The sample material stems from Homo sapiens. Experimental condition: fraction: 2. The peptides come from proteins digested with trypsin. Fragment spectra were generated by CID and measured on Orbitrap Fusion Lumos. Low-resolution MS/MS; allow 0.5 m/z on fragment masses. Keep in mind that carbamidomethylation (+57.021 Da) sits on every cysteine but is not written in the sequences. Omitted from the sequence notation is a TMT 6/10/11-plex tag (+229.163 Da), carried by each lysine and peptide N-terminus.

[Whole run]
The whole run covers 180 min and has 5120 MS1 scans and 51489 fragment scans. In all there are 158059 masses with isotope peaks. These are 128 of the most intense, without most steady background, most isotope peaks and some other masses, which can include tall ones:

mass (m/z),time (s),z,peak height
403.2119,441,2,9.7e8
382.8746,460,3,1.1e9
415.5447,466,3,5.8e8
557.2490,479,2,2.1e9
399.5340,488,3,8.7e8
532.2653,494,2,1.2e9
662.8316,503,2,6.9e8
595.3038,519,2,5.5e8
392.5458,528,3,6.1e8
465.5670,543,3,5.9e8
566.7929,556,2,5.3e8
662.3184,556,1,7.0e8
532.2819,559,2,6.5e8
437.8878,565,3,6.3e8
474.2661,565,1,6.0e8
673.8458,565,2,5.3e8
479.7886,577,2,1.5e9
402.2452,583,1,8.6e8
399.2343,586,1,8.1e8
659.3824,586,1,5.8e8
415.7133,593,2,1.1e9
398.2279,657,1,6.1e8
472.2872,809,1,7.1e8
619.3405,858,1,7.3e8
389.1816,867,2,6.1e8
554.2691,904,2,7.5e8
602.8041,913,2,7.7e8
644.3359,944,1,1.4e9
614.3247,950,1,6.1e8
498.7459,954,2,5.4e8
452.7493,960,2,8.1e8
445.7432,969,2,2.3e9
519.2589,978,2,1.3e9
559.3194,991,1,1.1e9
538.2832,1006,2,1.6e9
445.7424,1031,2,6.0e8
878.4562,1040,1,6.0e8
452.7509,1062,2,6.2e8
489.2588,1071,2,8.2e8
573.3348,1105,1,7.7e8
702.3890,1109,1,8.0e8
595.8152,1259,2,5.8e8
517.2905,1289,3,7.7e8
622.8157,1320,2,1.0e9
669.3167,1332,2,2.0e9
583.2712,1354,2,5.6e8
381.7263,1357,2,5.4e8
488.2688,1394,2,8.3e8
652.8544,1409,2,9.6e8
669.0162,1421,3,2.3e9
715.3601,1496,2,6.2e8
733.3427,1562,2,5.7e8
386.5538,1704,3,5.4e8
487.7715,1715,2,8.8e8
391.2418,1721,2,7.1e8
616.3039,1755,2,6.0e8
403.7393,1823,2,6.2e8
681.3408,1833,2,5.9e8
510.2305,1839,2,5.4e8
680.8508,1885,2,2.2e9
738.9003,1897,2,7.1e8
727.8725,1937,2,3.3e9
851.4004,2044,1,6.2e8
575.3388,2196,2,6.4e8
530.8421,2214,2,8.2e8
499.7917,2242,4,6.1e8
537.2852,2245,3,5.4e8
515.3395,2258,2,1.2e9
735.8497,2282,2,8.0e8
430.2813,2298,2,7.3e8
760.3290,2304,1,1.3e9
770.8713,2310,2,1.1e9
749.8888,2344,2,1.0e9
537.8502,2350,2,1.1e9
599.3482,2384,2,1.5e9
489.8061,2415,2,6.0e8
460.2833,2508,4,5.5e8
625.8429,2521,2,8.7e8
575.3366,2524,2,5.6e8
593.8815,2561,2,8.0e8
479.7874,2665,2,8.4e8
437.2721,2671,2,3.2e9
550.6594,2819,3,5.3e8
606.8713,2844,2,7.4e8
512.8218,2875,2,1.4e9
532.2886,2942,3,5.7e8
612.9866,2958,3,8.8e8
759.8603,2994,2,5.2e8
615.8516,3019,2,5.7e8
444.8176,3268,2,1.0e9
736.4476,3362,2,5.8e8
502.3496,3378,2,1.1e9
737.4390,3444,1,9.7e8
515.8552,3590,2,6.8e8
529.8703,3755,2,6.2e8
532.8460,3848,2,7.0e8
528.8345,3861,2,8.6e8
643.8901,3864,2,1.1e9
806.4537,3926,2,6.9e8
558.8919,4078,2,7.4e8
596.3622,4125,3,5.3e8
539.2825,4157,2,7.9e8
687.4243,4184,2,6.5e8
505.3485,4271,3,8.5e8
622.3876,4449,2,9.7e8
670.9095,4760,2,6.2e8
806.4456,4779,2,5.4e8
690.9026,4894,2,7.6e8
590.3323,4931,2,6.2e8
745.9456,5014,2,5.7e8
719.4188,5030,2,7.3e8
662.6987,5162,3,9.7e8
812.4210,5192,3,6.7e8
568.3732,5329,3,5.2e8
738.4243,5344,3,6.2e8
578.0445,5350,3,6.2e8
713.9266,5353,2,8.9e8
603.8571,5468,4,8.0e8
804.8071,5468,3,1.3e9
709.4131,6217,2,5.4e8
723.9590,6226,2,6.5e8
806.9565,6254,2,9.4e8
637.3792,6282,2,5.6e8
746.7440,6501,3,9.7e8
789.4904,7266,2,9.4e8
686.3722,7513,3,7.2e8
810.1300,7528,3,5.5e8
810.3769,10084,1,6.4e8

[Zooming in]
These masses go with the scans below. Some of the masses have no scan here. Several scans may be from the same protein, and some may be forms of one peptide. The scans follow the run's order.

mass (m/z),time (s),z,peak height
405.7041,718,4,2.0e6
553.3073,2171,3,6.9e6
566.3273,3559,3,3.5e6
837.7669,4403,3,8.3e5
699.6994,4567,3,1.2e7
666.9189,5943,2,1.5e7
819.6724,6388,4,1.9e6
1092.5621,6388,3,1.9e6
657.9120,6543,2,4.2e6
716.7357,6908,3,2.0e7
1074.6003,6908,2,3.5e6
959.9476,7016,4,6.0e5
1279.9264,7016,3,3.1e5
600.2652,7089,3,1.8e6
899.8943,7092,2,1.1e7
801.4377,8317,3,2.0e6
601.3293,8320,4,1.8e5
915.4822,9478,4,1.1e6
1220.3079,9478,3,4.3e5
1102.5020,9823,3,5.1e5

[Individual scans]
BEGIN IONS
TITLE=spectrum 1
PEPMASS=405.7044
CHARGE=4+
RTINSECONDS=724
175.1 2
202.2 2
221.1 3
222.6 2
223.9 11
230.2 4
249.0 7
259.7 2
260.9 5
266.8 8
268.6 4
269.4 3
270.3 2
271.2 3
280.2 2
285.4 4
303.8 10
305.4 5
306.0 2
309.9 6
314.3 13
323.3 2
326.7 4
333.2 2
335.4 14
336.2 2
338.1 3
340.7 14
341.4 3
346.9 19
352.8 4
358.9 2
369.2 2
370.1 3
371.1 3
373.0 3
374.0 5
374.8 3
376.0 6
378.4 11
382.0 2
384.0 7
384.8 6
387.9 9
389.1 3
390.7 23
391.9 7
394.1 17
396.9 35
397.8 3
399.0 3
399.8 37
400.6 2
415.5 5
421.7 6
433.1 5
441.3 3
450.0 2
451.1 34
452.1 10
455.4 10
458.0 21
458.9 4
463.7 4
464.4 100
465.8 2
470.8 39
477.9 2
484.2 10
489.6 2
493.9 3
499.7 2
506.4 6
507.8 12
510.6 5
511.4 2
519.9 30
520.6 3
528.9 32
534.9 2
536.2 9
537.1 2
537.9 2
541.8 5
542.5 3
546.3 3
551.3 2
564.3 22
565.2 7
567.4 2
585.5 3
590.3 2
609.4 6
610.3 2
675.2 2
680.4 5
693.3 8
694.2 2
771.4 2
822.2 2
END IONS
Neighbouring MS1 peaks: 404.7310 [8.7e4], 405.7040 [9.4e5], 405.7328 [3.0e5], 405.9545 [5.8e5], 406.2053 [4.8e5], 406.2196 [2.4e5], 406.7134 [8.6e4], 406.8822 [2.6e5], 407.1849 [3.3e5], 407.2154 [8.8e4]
Matched peaks: -
Proposed peptide: no peptide assigned

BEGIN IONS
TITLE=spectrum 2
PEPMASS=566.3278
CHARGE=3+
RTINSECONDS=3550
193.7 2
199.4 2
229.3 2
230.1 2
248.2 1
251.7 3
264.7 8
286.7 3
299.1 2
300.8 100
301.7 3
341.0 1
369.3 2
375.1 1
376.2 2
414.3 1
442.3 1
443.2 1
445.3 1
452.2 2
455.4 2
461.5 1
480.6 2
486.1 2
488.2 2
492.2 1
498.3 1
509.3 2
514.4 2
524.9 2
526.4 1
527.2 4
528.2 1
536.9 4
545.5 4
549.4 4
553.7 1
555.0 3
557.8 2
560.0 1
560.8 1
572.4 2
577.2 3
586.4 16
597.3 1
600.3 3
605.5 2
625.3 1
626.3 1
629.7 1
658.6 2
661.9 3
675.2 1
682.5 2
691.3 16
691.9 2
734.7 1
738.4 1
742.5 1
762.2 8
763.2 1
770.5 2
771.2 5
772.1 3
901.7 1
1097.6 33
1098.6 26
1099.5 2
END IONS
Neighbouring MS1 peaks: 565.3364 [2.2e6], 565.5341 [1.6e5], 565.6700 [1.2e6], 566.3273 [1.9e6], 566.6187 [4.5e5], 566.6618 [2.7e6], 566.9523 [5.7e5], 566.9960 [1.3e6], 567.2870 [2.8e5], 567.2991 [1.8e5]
Matched peaks: 193.7 = b1²⁺ | 300.8 = b3²⁺ | 536.9 = b7²⁺ | 549.4 = y9²⁺ | 600.3 = b3 | 661.9 = b9²⁺ | 762.2 = b11²⁺ | 1097.6 = y9 | 1098.6 = y9 M+1
Proposed peptide: RVDPVYIHLAER 0.99
From: Acetyl-CoA carboxylase 1 (ACACA, Q13085)

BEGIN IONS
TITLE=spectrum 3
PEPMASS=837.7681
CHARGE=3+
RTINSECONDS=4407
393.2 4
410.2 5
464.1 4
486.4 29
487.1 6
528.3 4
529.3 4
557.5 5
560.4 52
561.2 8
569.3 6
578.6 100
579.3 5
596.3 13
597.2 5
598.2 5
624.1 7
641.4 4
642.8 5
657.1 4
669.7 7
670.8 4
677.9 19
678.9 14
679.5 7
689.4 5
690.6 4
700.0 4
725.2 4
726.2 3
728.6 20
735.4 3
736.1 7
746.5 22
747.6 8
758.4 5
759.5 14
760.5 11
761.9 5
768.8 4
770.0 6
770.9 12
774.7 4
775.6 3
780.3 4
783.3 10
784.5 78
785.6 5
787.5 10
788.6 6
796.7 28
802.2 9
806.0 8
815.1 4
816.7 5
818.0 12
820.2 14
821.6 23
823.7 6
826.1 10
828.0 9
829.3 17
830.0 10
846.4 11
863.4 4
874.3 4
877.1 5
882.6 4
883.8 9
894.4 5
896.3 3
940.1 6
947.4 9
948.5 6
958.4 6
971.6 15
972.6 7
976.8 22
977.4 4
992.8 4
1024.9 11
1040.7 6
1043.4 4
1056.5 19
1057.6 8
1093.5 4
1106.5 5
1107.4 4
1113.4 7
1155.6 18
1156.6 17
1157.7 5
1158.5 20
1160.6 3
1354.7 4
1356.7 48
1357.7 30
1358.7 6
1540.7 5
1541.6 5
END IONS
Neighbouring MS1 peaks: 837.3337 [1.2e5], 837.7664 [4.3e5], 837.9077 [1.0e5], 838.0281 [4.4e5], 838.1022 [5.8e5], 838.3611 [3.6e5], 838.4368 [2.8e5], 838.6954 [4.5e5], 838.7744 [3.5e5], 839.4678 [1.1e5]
Matched peaks: 486.4 = y8²⁺ | 528.3 = b3 | 560.4 = y3 | 561.2 = y3 M+1 | 578.6 = y10²⁺ | 642.8 = y11²⁺ | 689.4 = y4 | 700.0 = y13²⁺ | 728.6 = y14²⁺ | 746.5 = y5 | 747.6 = y5 M+1 | 759.5 = b5 | 770.9 = b14²⁺ | 784.5 = y15²⁺ | 846.4 = b6 | 877.1 = y17²⁺ | 883.8 = b17²⁺ | 971.6 = y8 | 972.6 = y8 M+1 | 976.8 = b19²⁺ | 1024.9 = b20²⁺ | 1056.5 = b8 | 1057.6 = b8 M+1 | 1155.6 = y10 | 1356.7 = b12 | 1357.7 = b12 M+1 | 1540.7 = b14 | 1541.6 = b14 M+1
Proposed peptide: ANLACSPLGGGEPSPGAGEPSK 0.99
From: Proline-rich protein 12 (PRR12, Q9ULL5)

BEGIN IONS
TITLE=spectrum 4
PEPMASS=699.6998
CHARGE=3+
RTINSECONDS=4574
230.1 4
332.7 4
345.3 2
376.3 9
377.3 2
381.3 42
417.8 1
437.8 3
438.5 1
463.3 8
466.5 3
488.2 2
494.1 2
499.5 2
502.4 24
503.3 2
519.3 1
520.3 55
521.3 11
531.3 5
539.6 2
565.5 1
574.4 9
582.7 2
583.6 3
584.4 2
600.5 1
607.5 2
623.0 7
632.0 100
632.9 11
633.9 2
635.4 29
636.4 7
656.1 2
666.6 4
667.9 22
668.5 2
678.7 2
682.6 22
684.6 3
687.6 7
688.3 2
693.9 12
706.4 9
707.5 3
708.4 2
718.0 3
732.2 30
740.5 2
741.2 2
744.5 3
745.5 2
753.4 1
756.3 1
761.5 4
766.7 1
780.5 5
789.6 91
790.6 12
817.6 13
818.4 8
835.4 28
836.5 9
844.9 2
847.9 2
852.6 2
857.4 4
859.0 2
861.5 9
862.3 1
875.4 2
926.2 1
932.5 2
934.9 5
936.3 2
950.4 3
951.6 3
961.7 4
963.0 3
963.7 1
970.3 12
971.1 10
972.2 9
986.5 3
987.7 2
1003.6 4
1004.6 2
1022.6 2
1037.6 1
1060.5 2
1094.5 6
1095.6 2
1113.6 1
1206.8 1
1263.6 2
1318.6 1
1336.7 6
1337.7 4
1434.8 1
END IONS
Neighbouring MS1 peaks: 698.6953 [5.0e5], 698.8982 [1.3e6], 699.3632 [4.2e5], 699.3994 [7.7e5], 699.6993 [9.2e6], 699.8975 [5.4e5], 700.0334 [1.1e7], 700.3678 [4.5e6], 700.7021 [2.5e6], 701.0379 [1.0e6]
Matched peaks: 376.3 = y1 | 377.3 = y1 M+1 | 381.3 = b4²⁺ | 437.8 = b5²⁺ | 463.3 = y2 | 502.4 = b6²⁺ | 520.3 = y3 | 521.3 = y3 M+1 | 574.4 = b8²⁺ | 623.0 = b9-H2O²⁺ | 632.0 = b9²⁺ | 635.4 = y4 | 636.4 = y4 M+1 | 693.9 = precursor-H2O³⁺ | 706.4 = y5 | 707.5 = y5 M+1 | 732.2 = b11²⁺ | 744.5 = b4-NH3 | 761.5 = b4 | 780.5 = b12-H2O²⁺ | 789.6 = b12²⁺ | 835.4 = y6 | 836.5 = y6 M+1 | 857.4 = b5-NH3 | 861.5 = b14²⁺ | 932.5 = y7-H2O | 950.4 = y7 | 986.5 = b6-NH3 | 1003.6 = b6 | 1004.6 = b6 M+1 | 1094.5 = y9 | 1095.6 = y9 M+1 | 1336.7 = y11 | 1337.7 = y11 M+1
Proposed peptide: LRFDIEGSDEADGSK 0.99
From: Retinoblastoma-associated protein (RB1, P06400)

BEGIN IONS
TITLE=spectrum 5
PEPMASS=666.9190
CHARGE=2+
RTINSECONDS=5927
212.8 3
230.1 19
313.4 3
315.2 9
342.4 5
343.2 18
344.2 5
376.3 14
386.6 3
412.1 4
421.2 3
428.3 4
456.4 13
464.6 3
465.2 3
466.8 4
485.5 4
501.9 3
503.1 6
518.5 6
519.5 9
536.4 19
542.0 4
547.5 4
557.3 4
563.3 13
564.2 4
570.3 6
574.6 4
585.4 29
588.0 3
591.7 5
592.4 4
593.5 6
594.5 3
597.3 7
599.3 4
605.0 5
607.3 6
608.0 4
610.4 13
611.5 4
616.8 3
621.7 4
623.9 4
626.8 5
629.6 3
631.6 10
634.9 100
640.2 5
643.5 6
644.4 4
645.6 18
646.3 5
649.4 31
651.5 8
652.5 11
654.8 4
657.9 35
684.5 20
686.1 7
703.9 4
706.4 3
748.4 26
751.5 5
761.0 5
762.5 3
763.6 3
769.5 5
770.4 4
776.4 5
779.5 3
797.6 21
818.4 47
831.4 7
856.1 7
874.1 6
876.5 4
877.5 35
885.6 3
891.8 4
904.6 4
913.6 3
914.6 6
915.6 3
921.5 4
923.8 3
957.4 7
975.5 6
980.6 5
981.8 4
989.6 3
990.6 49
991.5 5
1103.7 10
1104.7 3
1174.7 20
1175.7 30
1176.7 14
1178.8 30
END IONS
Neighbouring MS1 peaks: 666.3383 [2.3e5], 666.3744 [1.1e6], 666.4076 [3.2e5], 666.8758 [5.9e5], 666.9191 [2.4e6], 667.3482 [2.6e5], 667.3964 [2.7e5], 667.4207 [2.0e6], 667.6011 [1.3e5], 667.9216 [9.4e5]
Matched peaks: 315.2 = a1 | 343.2 = b1 | 376.3 = y1 | 428.3 = a2 | 456.4 = b2 | 536.4 = y2 | 557.3 = a3 | 585.4 = b3 | 649.4 = y3 | 657.9 = precursor-H2O²⁺ | 684.5 = b4 | 748.4 = y4 | 779.5 = b5-H2O | 797.6 = b5 | 877.5 = y5 | 990.6 = y6 | 991.5 = y6 M+1
Proposed peptide: IIEVLCK 0.99
From: Retinoblastoma-associated protein (RB1, P06400)

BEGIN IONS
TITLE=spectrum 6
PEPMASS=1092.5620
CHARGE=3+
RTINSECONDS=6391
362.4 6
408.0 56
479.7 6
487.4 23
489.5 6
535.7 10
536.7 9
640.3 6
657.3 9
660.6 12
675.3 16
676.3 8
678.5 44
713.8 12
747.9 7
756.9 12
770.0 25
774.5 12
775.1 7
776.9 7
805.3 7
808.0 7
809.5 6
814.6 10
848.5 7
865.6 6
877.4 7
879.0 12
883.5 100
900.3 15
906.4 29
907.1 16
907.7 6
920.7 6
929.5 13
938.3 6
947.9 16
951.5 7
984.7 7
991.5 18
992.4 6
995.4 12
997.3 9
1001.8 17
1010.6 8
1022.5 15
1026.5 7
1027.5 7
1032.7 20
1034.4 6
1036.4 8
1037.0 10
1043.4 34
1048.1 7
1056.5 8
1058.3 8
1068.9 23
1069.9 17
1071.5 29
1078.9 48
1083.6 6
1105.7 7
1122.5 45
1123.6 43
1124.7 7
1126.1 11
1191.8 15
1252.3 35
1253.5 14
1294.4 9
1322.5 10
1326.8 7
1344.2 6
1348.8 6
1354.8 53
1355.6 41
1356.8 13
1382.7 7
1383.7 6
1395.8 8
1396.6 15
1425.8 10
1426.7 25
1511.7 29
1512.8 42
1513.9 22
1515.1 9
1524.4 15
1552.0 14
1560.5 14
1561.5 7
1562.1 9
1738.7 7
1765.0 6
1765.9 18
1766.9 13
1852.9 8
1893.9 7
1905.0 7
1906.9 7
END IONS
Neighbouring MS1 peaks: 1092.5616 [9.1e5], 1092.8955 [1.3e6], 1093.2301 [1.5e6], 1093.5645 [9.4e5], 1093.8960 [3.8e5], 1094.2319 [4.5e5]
Matched peaks: 408.0 = y5²⁺ | 487.4 = b2 | 657.3 = b4-H2O | 675.3 = b4 | 676.3 = b4 M+1 | 770.0 = y12²⁺ | 774.5 = b5 | 814.6 = y5 | 929.5 = y6 | 947.9 = y15²⁺ | 991.5 = b7-NH3 | 992.4 = b7-NH3 M+1 | 1071.5 = y8 | 1122.5 = b8 | 1354.8 = y10 | 1355.6 = y10 M+1 | 1382.7 = b10 | 1383.7 = b10 M+1 | 1425.8 = y11 | 1511.7 = b11 | 1765.0 = y14 | 1893.9 = y15
Proposed peptide: QESTVSFNPYEPELAPWAADKGPQR 0.99
From: Tyrosine-protein kinase SYK (SYK, P43405)

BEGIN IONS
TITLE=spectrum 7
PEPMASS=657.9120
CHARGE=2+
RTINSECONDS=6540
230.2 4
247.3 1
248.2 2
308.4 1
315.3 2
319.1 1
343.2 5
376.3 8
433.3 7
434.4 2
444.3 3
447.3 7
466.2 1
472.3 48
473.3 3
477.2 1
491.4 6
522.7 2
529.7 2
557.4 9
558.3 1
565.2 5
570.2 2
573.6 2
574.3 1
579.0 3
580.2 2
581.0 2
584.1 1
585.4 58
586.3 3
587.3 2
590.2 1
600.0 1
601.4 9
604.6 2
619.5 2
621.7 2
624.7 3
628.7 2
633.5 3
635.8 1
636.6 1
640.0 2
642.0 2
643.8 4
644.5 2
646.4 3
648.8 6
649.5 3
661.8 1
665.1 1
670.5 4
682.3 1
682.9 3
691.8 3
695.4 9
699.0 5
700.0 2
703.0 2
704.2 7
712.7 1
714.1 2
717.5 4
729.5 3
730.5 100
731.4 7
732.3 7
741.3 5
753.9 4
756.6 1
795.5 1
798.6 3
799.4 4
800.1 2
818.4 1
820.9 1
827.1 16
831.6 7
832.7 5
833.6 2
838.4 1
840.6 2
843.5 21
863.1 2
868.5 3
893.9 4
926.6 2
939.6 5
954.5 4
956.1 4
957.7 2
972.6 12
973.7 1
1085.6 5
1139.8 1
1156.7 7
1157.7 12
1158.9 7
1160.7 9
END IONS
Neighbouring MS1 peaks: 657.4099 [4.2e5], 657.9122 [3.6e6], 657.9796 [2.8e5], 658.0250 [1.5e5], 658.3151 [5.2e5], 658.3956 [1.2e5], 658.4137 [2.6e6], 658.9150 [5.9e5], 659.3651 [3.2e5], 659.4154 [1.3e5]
Matched peaks: 315.3 = a1 | 343.2 = b1 | 376.3 = y1 | 444.3 = a2 | 447.3 = y2 | 472.3 = b2 | 473.3 = b2 M+1 | 557.4 = a3 | 585.4 = b3 | 586.3 = b3 M+1 | 633.5 = y3 | 730.5 = y4 | 731.4 = y4 M+1 | 843.5 = y5 | 868.5 = b5 | 939.6 = b6 | 954.5 = y6-H2O | 972.6 = y6 | 973.7 = y6 M+1
Proposed peptide: LEIPWAK 0.99
From: Zinc finger FYVE domain-containing protein 16 (ZFYVE16, Q7Z3T8)

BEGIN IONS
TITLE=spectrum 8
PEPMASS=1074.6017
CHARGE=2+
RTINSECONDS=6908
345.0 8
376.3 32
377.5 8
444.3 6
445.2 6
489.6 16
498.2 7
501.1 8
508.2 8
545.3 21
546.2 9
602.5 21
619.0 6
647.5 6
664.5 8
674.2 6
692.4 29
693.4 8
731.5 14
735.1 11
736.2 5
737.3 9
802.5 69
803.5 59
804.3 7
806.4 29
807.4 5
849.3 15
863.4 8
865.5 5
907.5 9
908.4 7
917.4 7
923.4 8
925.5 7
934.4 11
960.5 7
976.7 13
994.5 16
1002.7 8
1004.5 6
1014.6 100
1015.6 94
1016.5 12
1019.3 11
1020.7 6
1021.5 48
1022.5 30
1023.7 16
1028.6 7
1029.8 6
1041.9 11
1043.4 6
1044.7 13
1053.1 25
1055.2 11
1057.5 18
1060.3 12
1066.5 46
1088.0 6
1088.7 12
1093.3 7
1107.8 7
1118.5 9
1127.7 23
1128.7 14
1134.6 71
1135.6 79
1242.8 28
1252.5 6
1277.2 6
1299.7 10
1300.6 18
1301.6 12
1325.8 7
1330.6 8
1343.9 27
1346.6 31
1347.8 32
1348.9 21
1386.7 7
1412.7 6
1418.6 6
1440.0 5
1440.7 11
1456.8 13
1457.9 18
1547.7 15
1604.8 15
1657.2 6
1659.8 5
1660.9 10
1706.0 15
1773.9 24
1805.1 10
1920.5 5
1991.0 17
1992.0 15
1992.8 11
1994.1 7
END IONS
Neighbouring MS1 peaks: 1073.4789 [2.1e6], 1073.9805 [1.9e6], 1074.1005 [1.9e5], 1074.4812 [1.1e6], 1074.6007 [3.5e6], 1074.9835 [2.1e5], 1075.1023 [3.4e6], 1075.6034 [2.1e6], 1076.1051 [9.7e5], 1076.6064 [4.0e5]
Matched peaks: 376.3 = y1 | 444.3 = b2 | 489.6 = y2 | 545.3 = b3 | 546.2 = b3 M+1 | 602.5 = y3 | 664.5 = a4 | 674.2 = b4-H2O | 692.4 = b4 | 693.4 = b4 M+1 | 731.5 = y4 | 802.5 = y5 | 806.4 = b5 | 807.4 = b5 M+1 | 907.5 = b6 | 908.4 = b6 M+1 | 917.4 = y6 | 1004.5 = b7-NH3 | 1014.6 = y7 | 1021.5 = b7 | 1022.5 = b7 M+1 | 1066.5 = precursor-NH3²⁺ | 1127.7 = y8 | 1128.7 = y8 M+1 | 1134.6 = b8 | 1325.8 = y10-NH3 | 1346.6 = b10 | 1456.8 = y11 | 1659.8 = b13
Proposed peptide: DVTFNTNLPDAEILK 0.99
From: Mitogen-activated protein kinase kinase kinase 20 (MAP3K20, Q9NYL2)

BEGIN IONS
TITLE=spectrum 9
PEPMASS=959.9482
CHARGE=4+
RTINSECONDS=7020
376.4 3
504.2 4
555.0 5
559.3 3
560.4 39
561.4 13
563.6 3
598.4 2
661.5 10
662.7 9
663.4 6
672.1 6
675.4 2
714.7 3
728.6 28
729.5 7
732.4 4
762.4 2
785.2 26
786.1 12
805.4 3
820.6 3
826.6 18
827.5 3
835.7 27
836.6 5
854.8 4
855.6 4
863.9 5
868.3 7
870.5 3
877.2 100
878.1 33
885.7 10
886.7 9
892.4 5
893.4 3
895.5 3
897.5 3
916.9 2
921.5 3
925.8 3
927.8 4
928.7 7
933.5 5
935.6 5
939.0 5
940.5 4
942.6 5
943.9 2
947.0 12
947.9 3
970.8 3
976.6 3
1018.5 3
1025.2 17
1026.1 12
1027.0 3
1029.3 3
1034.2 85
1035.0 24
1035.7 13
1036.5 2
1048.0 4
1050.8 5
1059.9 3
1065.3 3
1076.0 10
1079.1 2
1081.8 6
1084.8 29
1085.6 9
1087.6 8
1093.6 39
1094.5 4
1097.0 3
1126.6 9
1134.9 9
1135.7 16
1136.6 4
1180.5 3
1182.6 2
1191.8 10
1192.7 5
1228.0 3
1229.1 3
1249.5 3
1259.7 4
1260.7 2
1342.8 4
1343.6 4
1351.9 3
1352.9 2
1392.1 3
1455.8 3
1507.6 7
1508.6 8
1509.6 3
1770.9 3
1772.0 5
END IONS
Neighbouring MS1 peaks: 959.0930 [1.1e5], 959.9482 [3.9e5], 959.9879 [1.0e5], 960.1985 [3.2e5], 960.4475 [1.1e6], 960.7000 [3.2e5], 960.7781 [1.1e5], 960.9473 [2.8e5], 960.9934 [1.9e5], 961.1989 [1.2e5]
Matched peaks: 376.4 = y1 | 504.2 = b2 | 560.4 = y3 | 561.4 = y3 M+1 | 661.5 = y4 | 728.6 = b11²⁺ | 732.4 = y5 | 785.2 = b12²⁺ | 805.4 = b5 | 835.7 = b13²⁺ | 1025.2 = y16-H2O²⁺ | 1034.2 = y16²⁺ | 1084.8 = y17²⁺ | 1126.6 = b8 | 1134.9 = y18²⁺ | 1135.7 = y8 | 1136.6 = y8 M+1 | 1191.8 = y19²⁺ | 1455.8 = b11 | 1770.9 = b14
Proposed peptide: CNPGFSSFSEIITTPTETCDDINECATPSK 0.99
From: Adhesion G protein-coupled receptor E5 (ADGRE5, P48960)

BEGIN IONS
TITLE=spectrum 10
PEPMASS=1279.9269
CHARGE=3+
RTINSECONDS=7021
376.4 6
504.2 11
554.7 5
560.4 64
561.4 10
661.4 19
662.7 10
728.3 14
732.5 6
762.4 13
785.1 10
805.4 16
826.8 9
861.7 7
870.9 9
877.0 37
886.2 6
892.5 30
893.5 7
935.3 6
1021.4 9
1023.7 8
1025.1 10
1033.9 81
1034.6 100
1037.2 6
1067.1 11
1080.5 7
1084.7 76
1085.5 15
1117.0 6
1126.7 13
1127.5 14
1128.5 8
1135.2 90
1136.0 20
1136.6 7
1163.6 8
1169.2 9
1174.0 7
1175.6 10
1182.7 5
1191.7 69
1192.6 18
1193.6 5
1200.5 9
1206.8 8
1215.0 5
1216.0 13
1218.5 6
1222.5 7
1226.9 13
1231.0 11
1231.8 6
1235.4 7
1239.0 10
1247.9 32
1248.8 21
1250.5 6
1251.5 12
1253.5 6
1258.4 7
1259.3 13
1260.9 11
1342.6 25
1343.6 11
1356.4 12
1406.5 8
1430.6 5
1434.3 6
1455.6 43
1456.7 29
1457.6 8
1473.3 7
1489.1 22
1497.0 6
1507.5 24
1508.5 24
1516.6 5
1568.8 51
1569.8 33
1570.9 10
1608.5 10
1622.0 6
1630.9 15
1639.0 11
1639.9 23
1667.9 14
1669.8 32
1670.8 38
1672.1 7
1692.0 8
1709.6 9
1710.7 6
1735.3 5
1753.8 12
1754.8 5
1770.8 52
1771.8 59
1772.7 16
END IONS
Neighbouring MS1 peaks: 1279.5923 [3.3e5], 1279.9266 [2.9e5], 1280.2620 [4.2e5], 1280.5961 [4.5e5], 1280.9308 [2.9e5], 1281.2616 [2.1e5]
Matched peaks: 376.4 = y1 | 504.2 = b2 | 560.4 = y3 | 561.4 = y3 M+1 | 661.4 = y4 | 732.5 = y5 | 785.1 = b12²⁺ | 805.4 = b5 | 892.5 = y6 | 893.5 = y6 M+1 | 1025.1 = y16-H2O²⁺ | 1033.9 = y16²⁺ | 1084.7 = y17²⁺ | 1135.2 = y18²⁺ | 1182.7 = y19-H2O²⁺ | 1191.7 = y19²⁺ | 1247.9 = y20²⁺ | 1342.6 = b10 | 1343.6 = b10 M+1 | 1356.4 = y22²⁺ | 1455.6 = b11 | 1456.7 = b11 M+1 | 1516.6 = y25²⁺ | 1568.8 = b12 | 1569.8 = b12 M+1 | 1669.8 = b13 | 1670.8 = b13 M+1 | 1753.8 = b14-NH3 | 1754.8 = b14-NH3 M+1 | 1770.8 = b14 | 1771.8 = b14 M+1
Proposed peptide: CNPGFSSFSEIITTPTETCDDINECATPSK isolated at M+1 0.98
From: Adhesion G protein-coupled receptor E5 (ADGRE5, P48960)

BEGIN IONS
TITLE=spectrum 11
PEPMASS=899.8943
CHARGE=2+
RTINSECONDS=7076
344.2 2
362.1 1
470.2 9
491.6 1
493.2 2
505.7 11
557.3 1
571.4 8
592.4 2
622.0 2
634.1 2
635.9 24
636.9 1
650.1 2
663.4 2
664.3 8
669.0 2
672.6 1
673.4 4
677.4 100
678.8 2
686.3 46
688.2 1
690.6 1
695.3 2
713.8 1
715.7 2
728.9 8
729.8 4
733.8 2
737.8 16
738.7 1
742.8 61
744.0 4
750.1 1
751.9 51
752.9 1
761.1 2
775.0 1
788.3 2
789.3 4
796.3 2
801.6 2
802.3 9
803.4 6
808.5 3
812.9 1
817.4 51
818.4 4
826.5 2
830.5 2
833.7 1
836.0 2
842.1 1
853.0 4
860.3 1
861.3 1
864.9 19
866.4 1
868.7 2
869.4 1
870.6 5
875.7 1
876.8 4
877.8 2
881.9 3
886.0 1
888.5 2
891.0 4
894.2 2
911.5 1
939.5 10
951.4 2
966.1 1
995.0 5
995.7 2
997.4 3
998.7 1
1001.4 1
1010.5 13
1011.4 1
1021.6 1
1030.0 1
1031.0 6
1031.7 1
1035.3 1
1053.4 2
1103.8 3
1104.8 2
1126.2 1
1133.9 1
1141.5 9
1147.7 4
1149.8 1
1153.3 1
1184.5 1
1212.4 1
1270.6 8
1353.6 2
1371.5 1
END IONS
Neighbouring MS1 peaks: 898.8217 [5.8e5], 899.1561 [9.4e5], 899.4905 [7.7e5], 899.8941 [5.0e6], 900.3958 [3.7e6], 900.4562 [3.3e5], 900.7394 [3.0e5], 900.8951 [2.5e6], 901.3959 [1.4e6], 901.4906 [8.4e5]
Matched peaks: 470.2 = b6²⁺ | 505.7 = b7²⁺ | 571.4 = b8²⁺ | 635.9 = b9²⁺ | 673.4 = b4 | 677.4 = b10-H2O²⁺ | 686.3 = b10²⁺ | 742.8 = b11-H2O²⁺ | 751.9 = b11²⁺ | 789.3 = y6 | 802.3 = b5 | 803.4 = b5 M+1 | 817.4 = b12²⁺ | 891.0 = precursor-H2O²⁺ | 939.5 = b6 | 997.4 = y8 | 1010.5 = b7 | 1011.4 = b7 M+1 | 1141.5 = b8 | 1270.6 = b9
Proposed peptide: PSQMEHAMETMMF 0.99
From: Protein S100-A10 (S100A10, P60903)

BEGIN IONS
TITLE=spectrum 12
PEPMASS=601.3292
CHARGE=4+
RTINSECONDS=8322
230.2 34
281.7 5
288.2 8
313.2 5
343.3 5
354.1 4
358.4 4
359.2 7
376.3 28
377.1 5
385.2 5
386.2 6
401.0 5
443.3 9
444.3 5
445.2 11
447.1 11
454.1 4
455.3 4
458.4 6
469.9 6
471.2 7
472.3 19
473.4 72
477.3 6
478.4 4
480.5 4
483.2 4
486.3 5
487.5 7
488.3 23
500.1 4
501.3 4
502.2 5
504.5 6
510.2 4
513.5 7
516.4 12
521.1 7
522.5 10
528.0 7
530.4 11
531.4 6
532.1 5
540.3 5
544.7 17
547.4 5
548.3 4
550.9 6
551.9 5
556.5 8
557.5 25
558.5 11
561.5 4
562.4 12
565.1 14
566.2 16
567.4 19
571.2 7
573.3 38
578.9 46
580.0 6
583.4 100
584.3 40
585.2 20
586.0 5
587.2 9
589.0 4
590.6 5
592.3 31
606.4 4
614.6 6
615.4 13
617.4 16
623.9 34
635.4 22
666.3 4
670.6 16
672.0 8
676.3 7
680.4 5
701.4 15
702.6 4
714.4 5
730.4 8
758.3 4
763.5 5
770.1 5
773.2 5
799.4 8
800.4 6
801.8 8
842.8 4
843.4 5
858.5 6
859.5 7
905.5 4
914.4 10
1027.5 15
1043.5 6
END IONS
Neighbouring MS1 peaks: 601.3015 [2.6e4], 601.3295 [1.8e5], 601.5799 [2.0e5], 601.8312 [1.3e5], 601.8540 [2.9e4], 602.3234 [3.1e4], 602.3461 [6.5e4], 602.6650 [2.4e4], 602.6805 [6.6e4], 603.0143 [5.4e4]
Matched peaks: 376.3 = y1 | 377.1 = y1 M+1 | 522.5 = b8²⁺ | 562.4 = y2 | 567.4 = y7²⁺ | 578.9 = b9²⁺ | 623.9 = y8²⁺ | 635.4 = b10²⁺ | 676.3 = y3 | 701.4 = b5 | 702.6 = b5 M+1 | 1043.5 = b8
Proposed peptide: EATAVVDQILAQEENWK 0.99
From: StAR-related lipid transfer protein 3 (STARD3, Q14849)

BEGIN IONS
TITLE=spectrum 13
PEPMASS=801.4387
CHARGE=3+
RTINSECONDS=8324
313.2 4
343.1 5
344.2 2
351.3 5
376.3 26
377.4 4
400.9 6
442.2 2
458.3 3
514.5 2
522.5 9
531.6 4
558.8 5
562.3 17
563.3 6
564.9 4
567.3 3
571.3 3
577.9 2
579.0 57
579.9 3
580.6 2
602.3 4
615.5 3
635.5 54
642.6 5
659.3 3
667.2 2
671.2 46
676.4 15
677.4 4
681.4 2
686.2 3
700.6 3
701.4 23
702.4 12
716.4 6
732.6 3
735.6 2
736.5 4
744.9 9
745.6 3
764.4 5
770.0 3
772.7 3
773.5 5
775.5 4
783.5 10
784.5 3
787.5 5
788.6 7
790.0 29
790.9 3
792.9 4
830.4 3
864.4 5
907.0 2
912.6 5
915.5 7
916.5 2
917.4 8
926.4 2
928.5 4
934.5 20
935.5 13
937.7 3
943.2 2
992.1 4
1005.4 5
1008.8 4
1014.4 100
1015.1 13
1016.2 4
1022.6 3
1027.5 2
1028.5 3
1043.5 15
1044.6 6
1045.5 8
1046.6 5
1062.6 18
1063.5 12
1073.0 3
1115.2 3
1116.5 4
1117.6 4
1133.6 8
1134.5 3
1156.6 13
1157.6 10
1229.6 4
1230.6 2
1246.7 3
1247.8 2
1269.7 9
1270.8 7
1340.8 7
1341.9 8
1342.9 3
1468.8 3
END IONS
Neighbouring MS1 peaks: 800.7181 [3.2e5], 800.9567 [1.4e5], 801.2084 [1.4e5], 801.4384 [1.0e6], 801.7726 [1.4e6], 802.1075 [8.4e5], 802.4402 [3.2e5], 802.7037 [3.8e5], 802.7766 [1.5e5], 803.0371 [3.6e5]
Same neutral mass as scan 12, in a different charge state and at about the same time. Recurring here: that scan's b5, b8, b8²⁺, b9²⁺, b10²⁺, y1, y2 and y3.
Matched peaks: 376.3 = y1 | 377.4 = y1 M+1 | 522.5 = b8²⁺ | 562.3 = y2 | 563.3 = y2 M+1 | 579.0 = b9²⁺ | 602.3 = b4 | 635.5 = b10²⁺ | 659.3 = y3-NH3 | 671.2 = b11²⁺ | 676.4 = y3 | 677.4 = y3 M+1 | 701.4 = b5 | 702.4 = b5 M+1 | 915.5 = b7 | 917.4 = y5-NH3 | 934.5 = y5 | 935.5 = y5 M+1 | 1014.4 = b16²⁺ | 1022.6 = y16²⁺ | 1043.5 = b8 | 1045.5 = y6-NH3 | 1046.6 = y6-NH3 M+1 | 1062.6 = y6 | 1063.5 = y6 M+1 | 1116.5 = y7-NH3 | 1133.6 = y7 | 1134.5 = y7 M+1 | 1156.6 = b9 | 1157.6 = b9 M+1 | 1246.7 = y8 | 1247.8 = y8 M+1 | 1269.7 = b10 | 1270.8 = b10 M+1 | 1340.8 = b11 | 1468.8 = b12
Proposed peptide: EATAVVDQILAQEENWK 0.99
From: StAR-related lipid transfer protein 3 (STARD3, Q14849)

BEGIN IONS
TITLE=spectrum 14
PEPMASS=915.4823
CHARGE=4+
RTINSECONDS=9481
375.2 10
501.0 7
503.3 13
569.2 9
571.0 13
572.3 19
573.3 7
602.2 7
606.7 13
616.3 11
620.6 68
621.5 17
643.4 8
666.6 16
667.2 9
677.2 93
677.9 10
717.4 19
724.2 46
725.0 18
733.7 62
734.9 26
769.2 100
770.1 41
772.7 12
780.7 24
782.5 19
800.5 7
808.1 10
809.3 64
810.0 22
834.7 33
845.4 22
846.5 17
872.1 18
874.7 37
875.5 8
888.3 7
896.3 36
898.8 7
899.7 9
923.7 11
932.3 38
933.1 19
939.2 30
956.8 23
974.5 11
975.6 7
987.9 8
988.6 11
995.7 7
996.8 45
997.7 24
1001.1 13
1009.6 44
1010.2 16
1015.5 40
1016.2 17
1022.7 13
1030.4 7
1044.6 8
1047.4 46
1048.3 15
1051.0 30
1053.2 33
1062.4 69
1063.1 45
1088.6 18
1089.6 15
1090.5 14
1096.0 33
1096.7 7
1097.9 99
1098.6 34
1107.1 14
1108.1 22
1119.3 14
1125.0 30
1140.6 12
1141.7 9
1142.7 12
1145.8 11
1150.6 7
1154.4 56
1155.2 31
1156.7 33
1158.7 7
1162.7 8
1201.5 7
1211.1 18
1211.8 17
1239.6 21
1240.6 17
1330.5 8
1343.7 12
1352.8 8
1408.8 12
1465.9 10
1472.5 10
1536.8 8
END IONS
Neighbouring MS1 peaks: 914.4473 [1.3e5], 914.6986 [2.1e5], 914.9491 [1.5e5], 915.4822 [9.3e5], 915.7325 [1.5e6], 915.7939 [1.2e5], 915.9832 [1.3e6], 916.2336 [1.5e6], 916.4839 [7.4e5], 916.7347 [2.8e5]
Matched peaks: 375.2 = y3 | 503.3 = y4 | 572.3 = b3 | 573.3 = b3 M+1 | 616.3 = y5 | 666.6 = y9²⁺ | 717.4 = y6 | 780.7 = y11²⁺ | 782.5 = b5 | 809.3 = y12²⁺ | 845.4 = y7 | 874.7 = y13²⁺ | 896.3 = b6 | 898.8 = b14²⁺ | 932.3 = y14²⁺ | 956.8 = b15²⁺ | 974.5 = y8 | 975.6 = y8 M+1 | 996.8 = y15²⁺ | 1051.0 = b17²⁺ | 1062.4 = y16²⁺ | 1097.9 = y17²⁺ | 1107.1 = b18²⁺ | 1140.6 = b8 | 1141.7 = b8 M+1 | 1154.4 = y18²⁺ | 1201.5 = y19-H2O²⁺ | 1211.1 = y19²⁺ | 1239.6 = b9 | 1240.6 = b9 M+1 | 1343.7 = b20²⁺ | 1352.8 = b10 | 1465.9 = b11 | 1536.8 = b12
Proposed peptide: QVDPLNEDVLLAMEDMGLDKEQTLQSLR 0.99
From: Serine/threonine-protein kinase SIK3 (SIK3, Q9Y2K2)

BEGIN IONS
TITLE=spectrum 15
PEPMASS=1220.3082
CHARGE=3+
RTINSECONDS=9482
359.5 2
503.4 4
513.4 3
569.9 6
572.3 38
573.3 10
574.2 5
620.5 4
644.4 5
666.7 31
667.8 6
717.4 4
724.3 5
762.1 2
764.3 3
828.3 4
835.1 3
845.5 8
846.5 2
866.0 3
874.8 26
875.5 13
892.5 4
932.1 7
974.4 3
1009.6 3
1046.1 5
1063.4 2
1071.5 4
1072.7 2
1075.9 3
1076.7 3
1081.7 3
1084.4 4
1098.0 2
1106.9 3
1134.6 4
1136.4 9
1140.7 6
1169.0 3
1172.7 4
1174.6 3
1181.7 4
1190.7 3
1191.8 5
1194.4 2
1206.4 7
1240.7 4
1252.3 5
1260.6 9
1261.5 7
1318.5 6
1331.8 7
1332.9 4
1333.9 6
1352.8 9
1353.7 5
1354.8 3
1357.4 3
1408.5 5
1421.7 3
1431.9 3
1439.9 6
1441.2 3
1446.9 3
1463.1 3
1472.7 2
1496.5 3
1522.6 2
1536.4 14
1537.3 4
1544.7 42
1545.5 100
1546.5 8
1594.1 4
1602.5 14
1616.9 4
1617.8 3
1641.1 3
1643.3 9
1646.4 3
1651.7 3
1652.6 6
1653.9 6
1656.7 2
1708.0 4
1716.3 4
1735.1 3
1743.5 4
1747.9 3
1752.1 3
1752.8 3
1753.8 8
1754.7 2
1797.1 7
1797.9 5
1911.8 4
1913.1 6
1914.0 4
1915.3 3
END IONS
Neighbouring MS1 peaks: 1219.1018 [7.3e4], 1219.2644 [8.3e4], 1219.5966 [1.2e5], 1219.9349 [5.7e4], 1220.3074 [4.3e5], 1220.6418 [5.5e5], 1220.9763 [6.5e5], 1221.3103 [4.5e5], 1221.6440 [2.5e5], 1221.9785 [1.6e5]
Same neutral mass as scan 14, in a different charge state and at about the same time. The peaks in common include that scan's b10, y4, y6, y7, y8, y9²⁺, y13²⁺ and y14²⁺.
Matched peaks: 503.4 = y4 | 572.3 = b3 | 573.3 = b3 M+1 | 666.7 = y9²⁺ | 717.4 = y6 | 845.5 = y7 | 846.5 = y7 M+1 | 874.8 = y13²⁺ | 932.1 = y14²⁺ | 974.4 = y8 | 1140.7 = b8 | 1260.6 = y20²⁺ | 1331.8 = y9 | 1332.9 = y9 M+1 | 1352.8 = b10 | 1353.7 = b10 M+1 | 1446.9 = y10 | 1544.7 = y25²⁺ | 1616.9 = y12 | 1617.8 = y12 M+1 | 1643.3 = b25²⁺ | 1747.9 = y13 | 1797.1 = b14
Proposed peptide: QVDPLNEDVLLAMEDMGLDKEQTLQSLR 0.99
From: Serine/threonine-protein kinase SIK3 (SIK3, Q9Y2K2)

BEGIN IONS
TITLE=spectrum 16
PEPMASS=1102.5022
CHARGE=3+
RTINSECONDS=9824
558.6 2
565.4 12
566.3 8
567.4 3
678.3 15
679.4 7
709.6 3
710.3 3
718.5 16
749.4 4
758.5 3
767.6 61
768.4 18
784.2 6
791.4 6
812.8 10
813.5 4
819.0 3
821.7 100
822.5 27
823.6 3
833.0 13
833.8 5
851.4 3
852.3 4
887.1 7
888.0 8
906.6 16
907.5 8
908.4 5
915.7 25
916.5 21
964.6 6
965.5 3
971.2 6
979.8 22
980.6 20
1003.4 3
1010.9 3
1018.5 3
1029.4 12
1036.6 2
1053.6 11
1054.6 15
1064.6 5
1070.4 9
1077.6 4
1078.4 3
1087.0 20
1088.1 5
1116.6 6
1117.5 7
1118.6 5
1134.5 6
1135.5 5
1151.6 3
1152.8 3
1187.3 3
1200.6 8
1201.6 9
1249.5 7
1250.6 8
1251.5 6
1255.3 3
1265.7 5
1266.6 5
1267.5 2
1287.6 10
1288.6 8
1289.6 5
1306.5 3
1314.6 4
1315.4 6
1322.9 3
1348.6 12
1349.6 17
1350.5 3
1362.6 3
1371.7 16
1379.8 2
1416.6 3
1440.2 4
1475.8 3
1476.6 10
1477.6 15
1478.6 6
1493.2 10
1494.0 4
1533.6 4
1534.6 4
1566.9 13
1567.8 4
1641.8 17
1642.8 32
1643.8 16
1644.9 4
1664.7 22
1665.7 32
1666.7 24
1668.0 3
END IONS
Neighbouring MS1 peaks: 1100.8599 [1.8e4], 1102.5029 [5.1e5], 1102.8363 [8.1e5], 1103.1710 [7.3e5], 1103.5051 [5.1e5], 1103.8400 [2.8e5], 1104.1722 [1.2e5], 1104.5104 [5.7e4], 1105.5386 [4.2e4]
Matched peaks: 565.4 = y4 | 678.3 = y5 | 679.4 = y5 M+1 | 749.4 = b5-H3PO4 | 767.6 = b12²⁺ | 791.4 = y6 | 821.7 = y13²⁺ | 833.0 = b13²⁺ | 887.1 = y14²⁺ | 906.6 = y7 or y15-H2O²⁺ | 915.7 = y15²⁺ | 979.8 = y16²⁺ | 1029.4 = y17²⁺ | 1053.6 = y8 or b17²⁺ | 1134.5 = b8 | 1135.5 = b8 M+1 | 1249.5 = b9 | 1250.6 = b10-H3PO4 | 1251.5 = b10-H3PO4 M+1 | 1265.7 = b21-H3PO4²⁺ | 1287.6 = y10 | 1288.6 = y10 M+1 | 1314.6 = b21²⁺ | 1348.6 = b10 | 1476.6 = b11 | 1533.6 = b12 | 1534.6 = b12 M+1 | 1641.8 = y13 | 1664.7 = b13
Proposed peptide: EYGS[+79.9663]TSSIDVQGMPEQSFFDILNEFR 0.55; or EYGSTS[+79.9663]SIDVQGMPEQSFFDILNEFR 0.20; or EYGST[+79.9663]SSIDVQGMPEQSFFDILNEFR 0.15; or EYGSTSS[+79.9663]IDVQGMPEQSFFDILNEFR 0.05
The site of the modification is ambiguous.
From: Signal-induced proliferation-associated 1-like protein 3 (SIPA1L3, O60292)

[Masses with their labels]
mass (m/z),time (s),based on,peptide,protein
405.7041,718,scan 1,not assigned,-
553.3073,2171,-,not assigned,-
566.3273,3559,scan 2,RVDPVYIHLAER,ACACA
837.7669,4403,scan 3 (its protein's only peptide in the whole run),ANLACSPLGGGEPSPGAGEPSK,PRR12 (rests on one peptide)
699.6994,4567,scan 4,LRFDIEGSDEADGSK,RB1
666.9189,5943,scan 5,IIEVLCK,RB1
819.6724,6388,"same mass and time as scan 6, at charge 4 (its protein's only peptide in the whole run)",QESTVSFNPYEPELAPWAADKGPQR,SYK (rests on one peptide)
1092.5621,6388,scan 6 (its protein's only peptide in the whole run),QESTVSFNPYEPELAPWAADKGPQR,SYK (rests on one peptide)
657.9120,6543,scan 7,LEIPWAK,ZFYVE16
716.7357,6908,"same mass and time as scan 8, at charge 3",DVTFNTNLPDAEILK,MAP3K20
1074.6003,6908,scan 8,DVTFNTNLPDAEILK,MAP3K20
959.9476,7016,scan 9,CNPGFSSFSEIITTPTETCDDINECATPSK,ADGRE5
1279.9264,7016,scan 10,CNPGFSSFSEIITTPTETCDDINECATPSK isolated at M+1,ADGRE5
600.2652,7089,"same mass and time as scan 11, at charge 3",PSQMEHAMETMMF,S100A10
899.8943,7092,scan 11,PSQMEHAMETMMF,S100A10
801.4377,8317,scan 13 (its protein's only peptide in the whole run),EATAVVDQILAQEENWK,STARD3 (rests on one peptide)
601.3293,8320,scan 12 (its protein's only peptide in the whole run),EATAVVDQILAQEENWK,STARD3 (rests on one peptide)
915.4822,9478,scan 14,QVDPLNEDVLLAMEDMGLDKEQTLQSLR,SIK3
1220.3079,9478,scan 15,QVDPLNEDVLLAMEDMGLDKEQTLQSLR,SIK3
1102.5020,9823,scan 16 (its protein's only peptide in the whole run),EYGS[+79.9663]TSSIDVQGMPEQSFFDILNEFR (site uncertain),SIPA1L3 (rests on one peptide)

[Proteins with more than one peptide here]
- Scans 4 and 5: 2 peptides of Retinoblastoma-associated protein (RB1, P06400). These scans cover residues 273-279 and 875-889 of its 928 residues.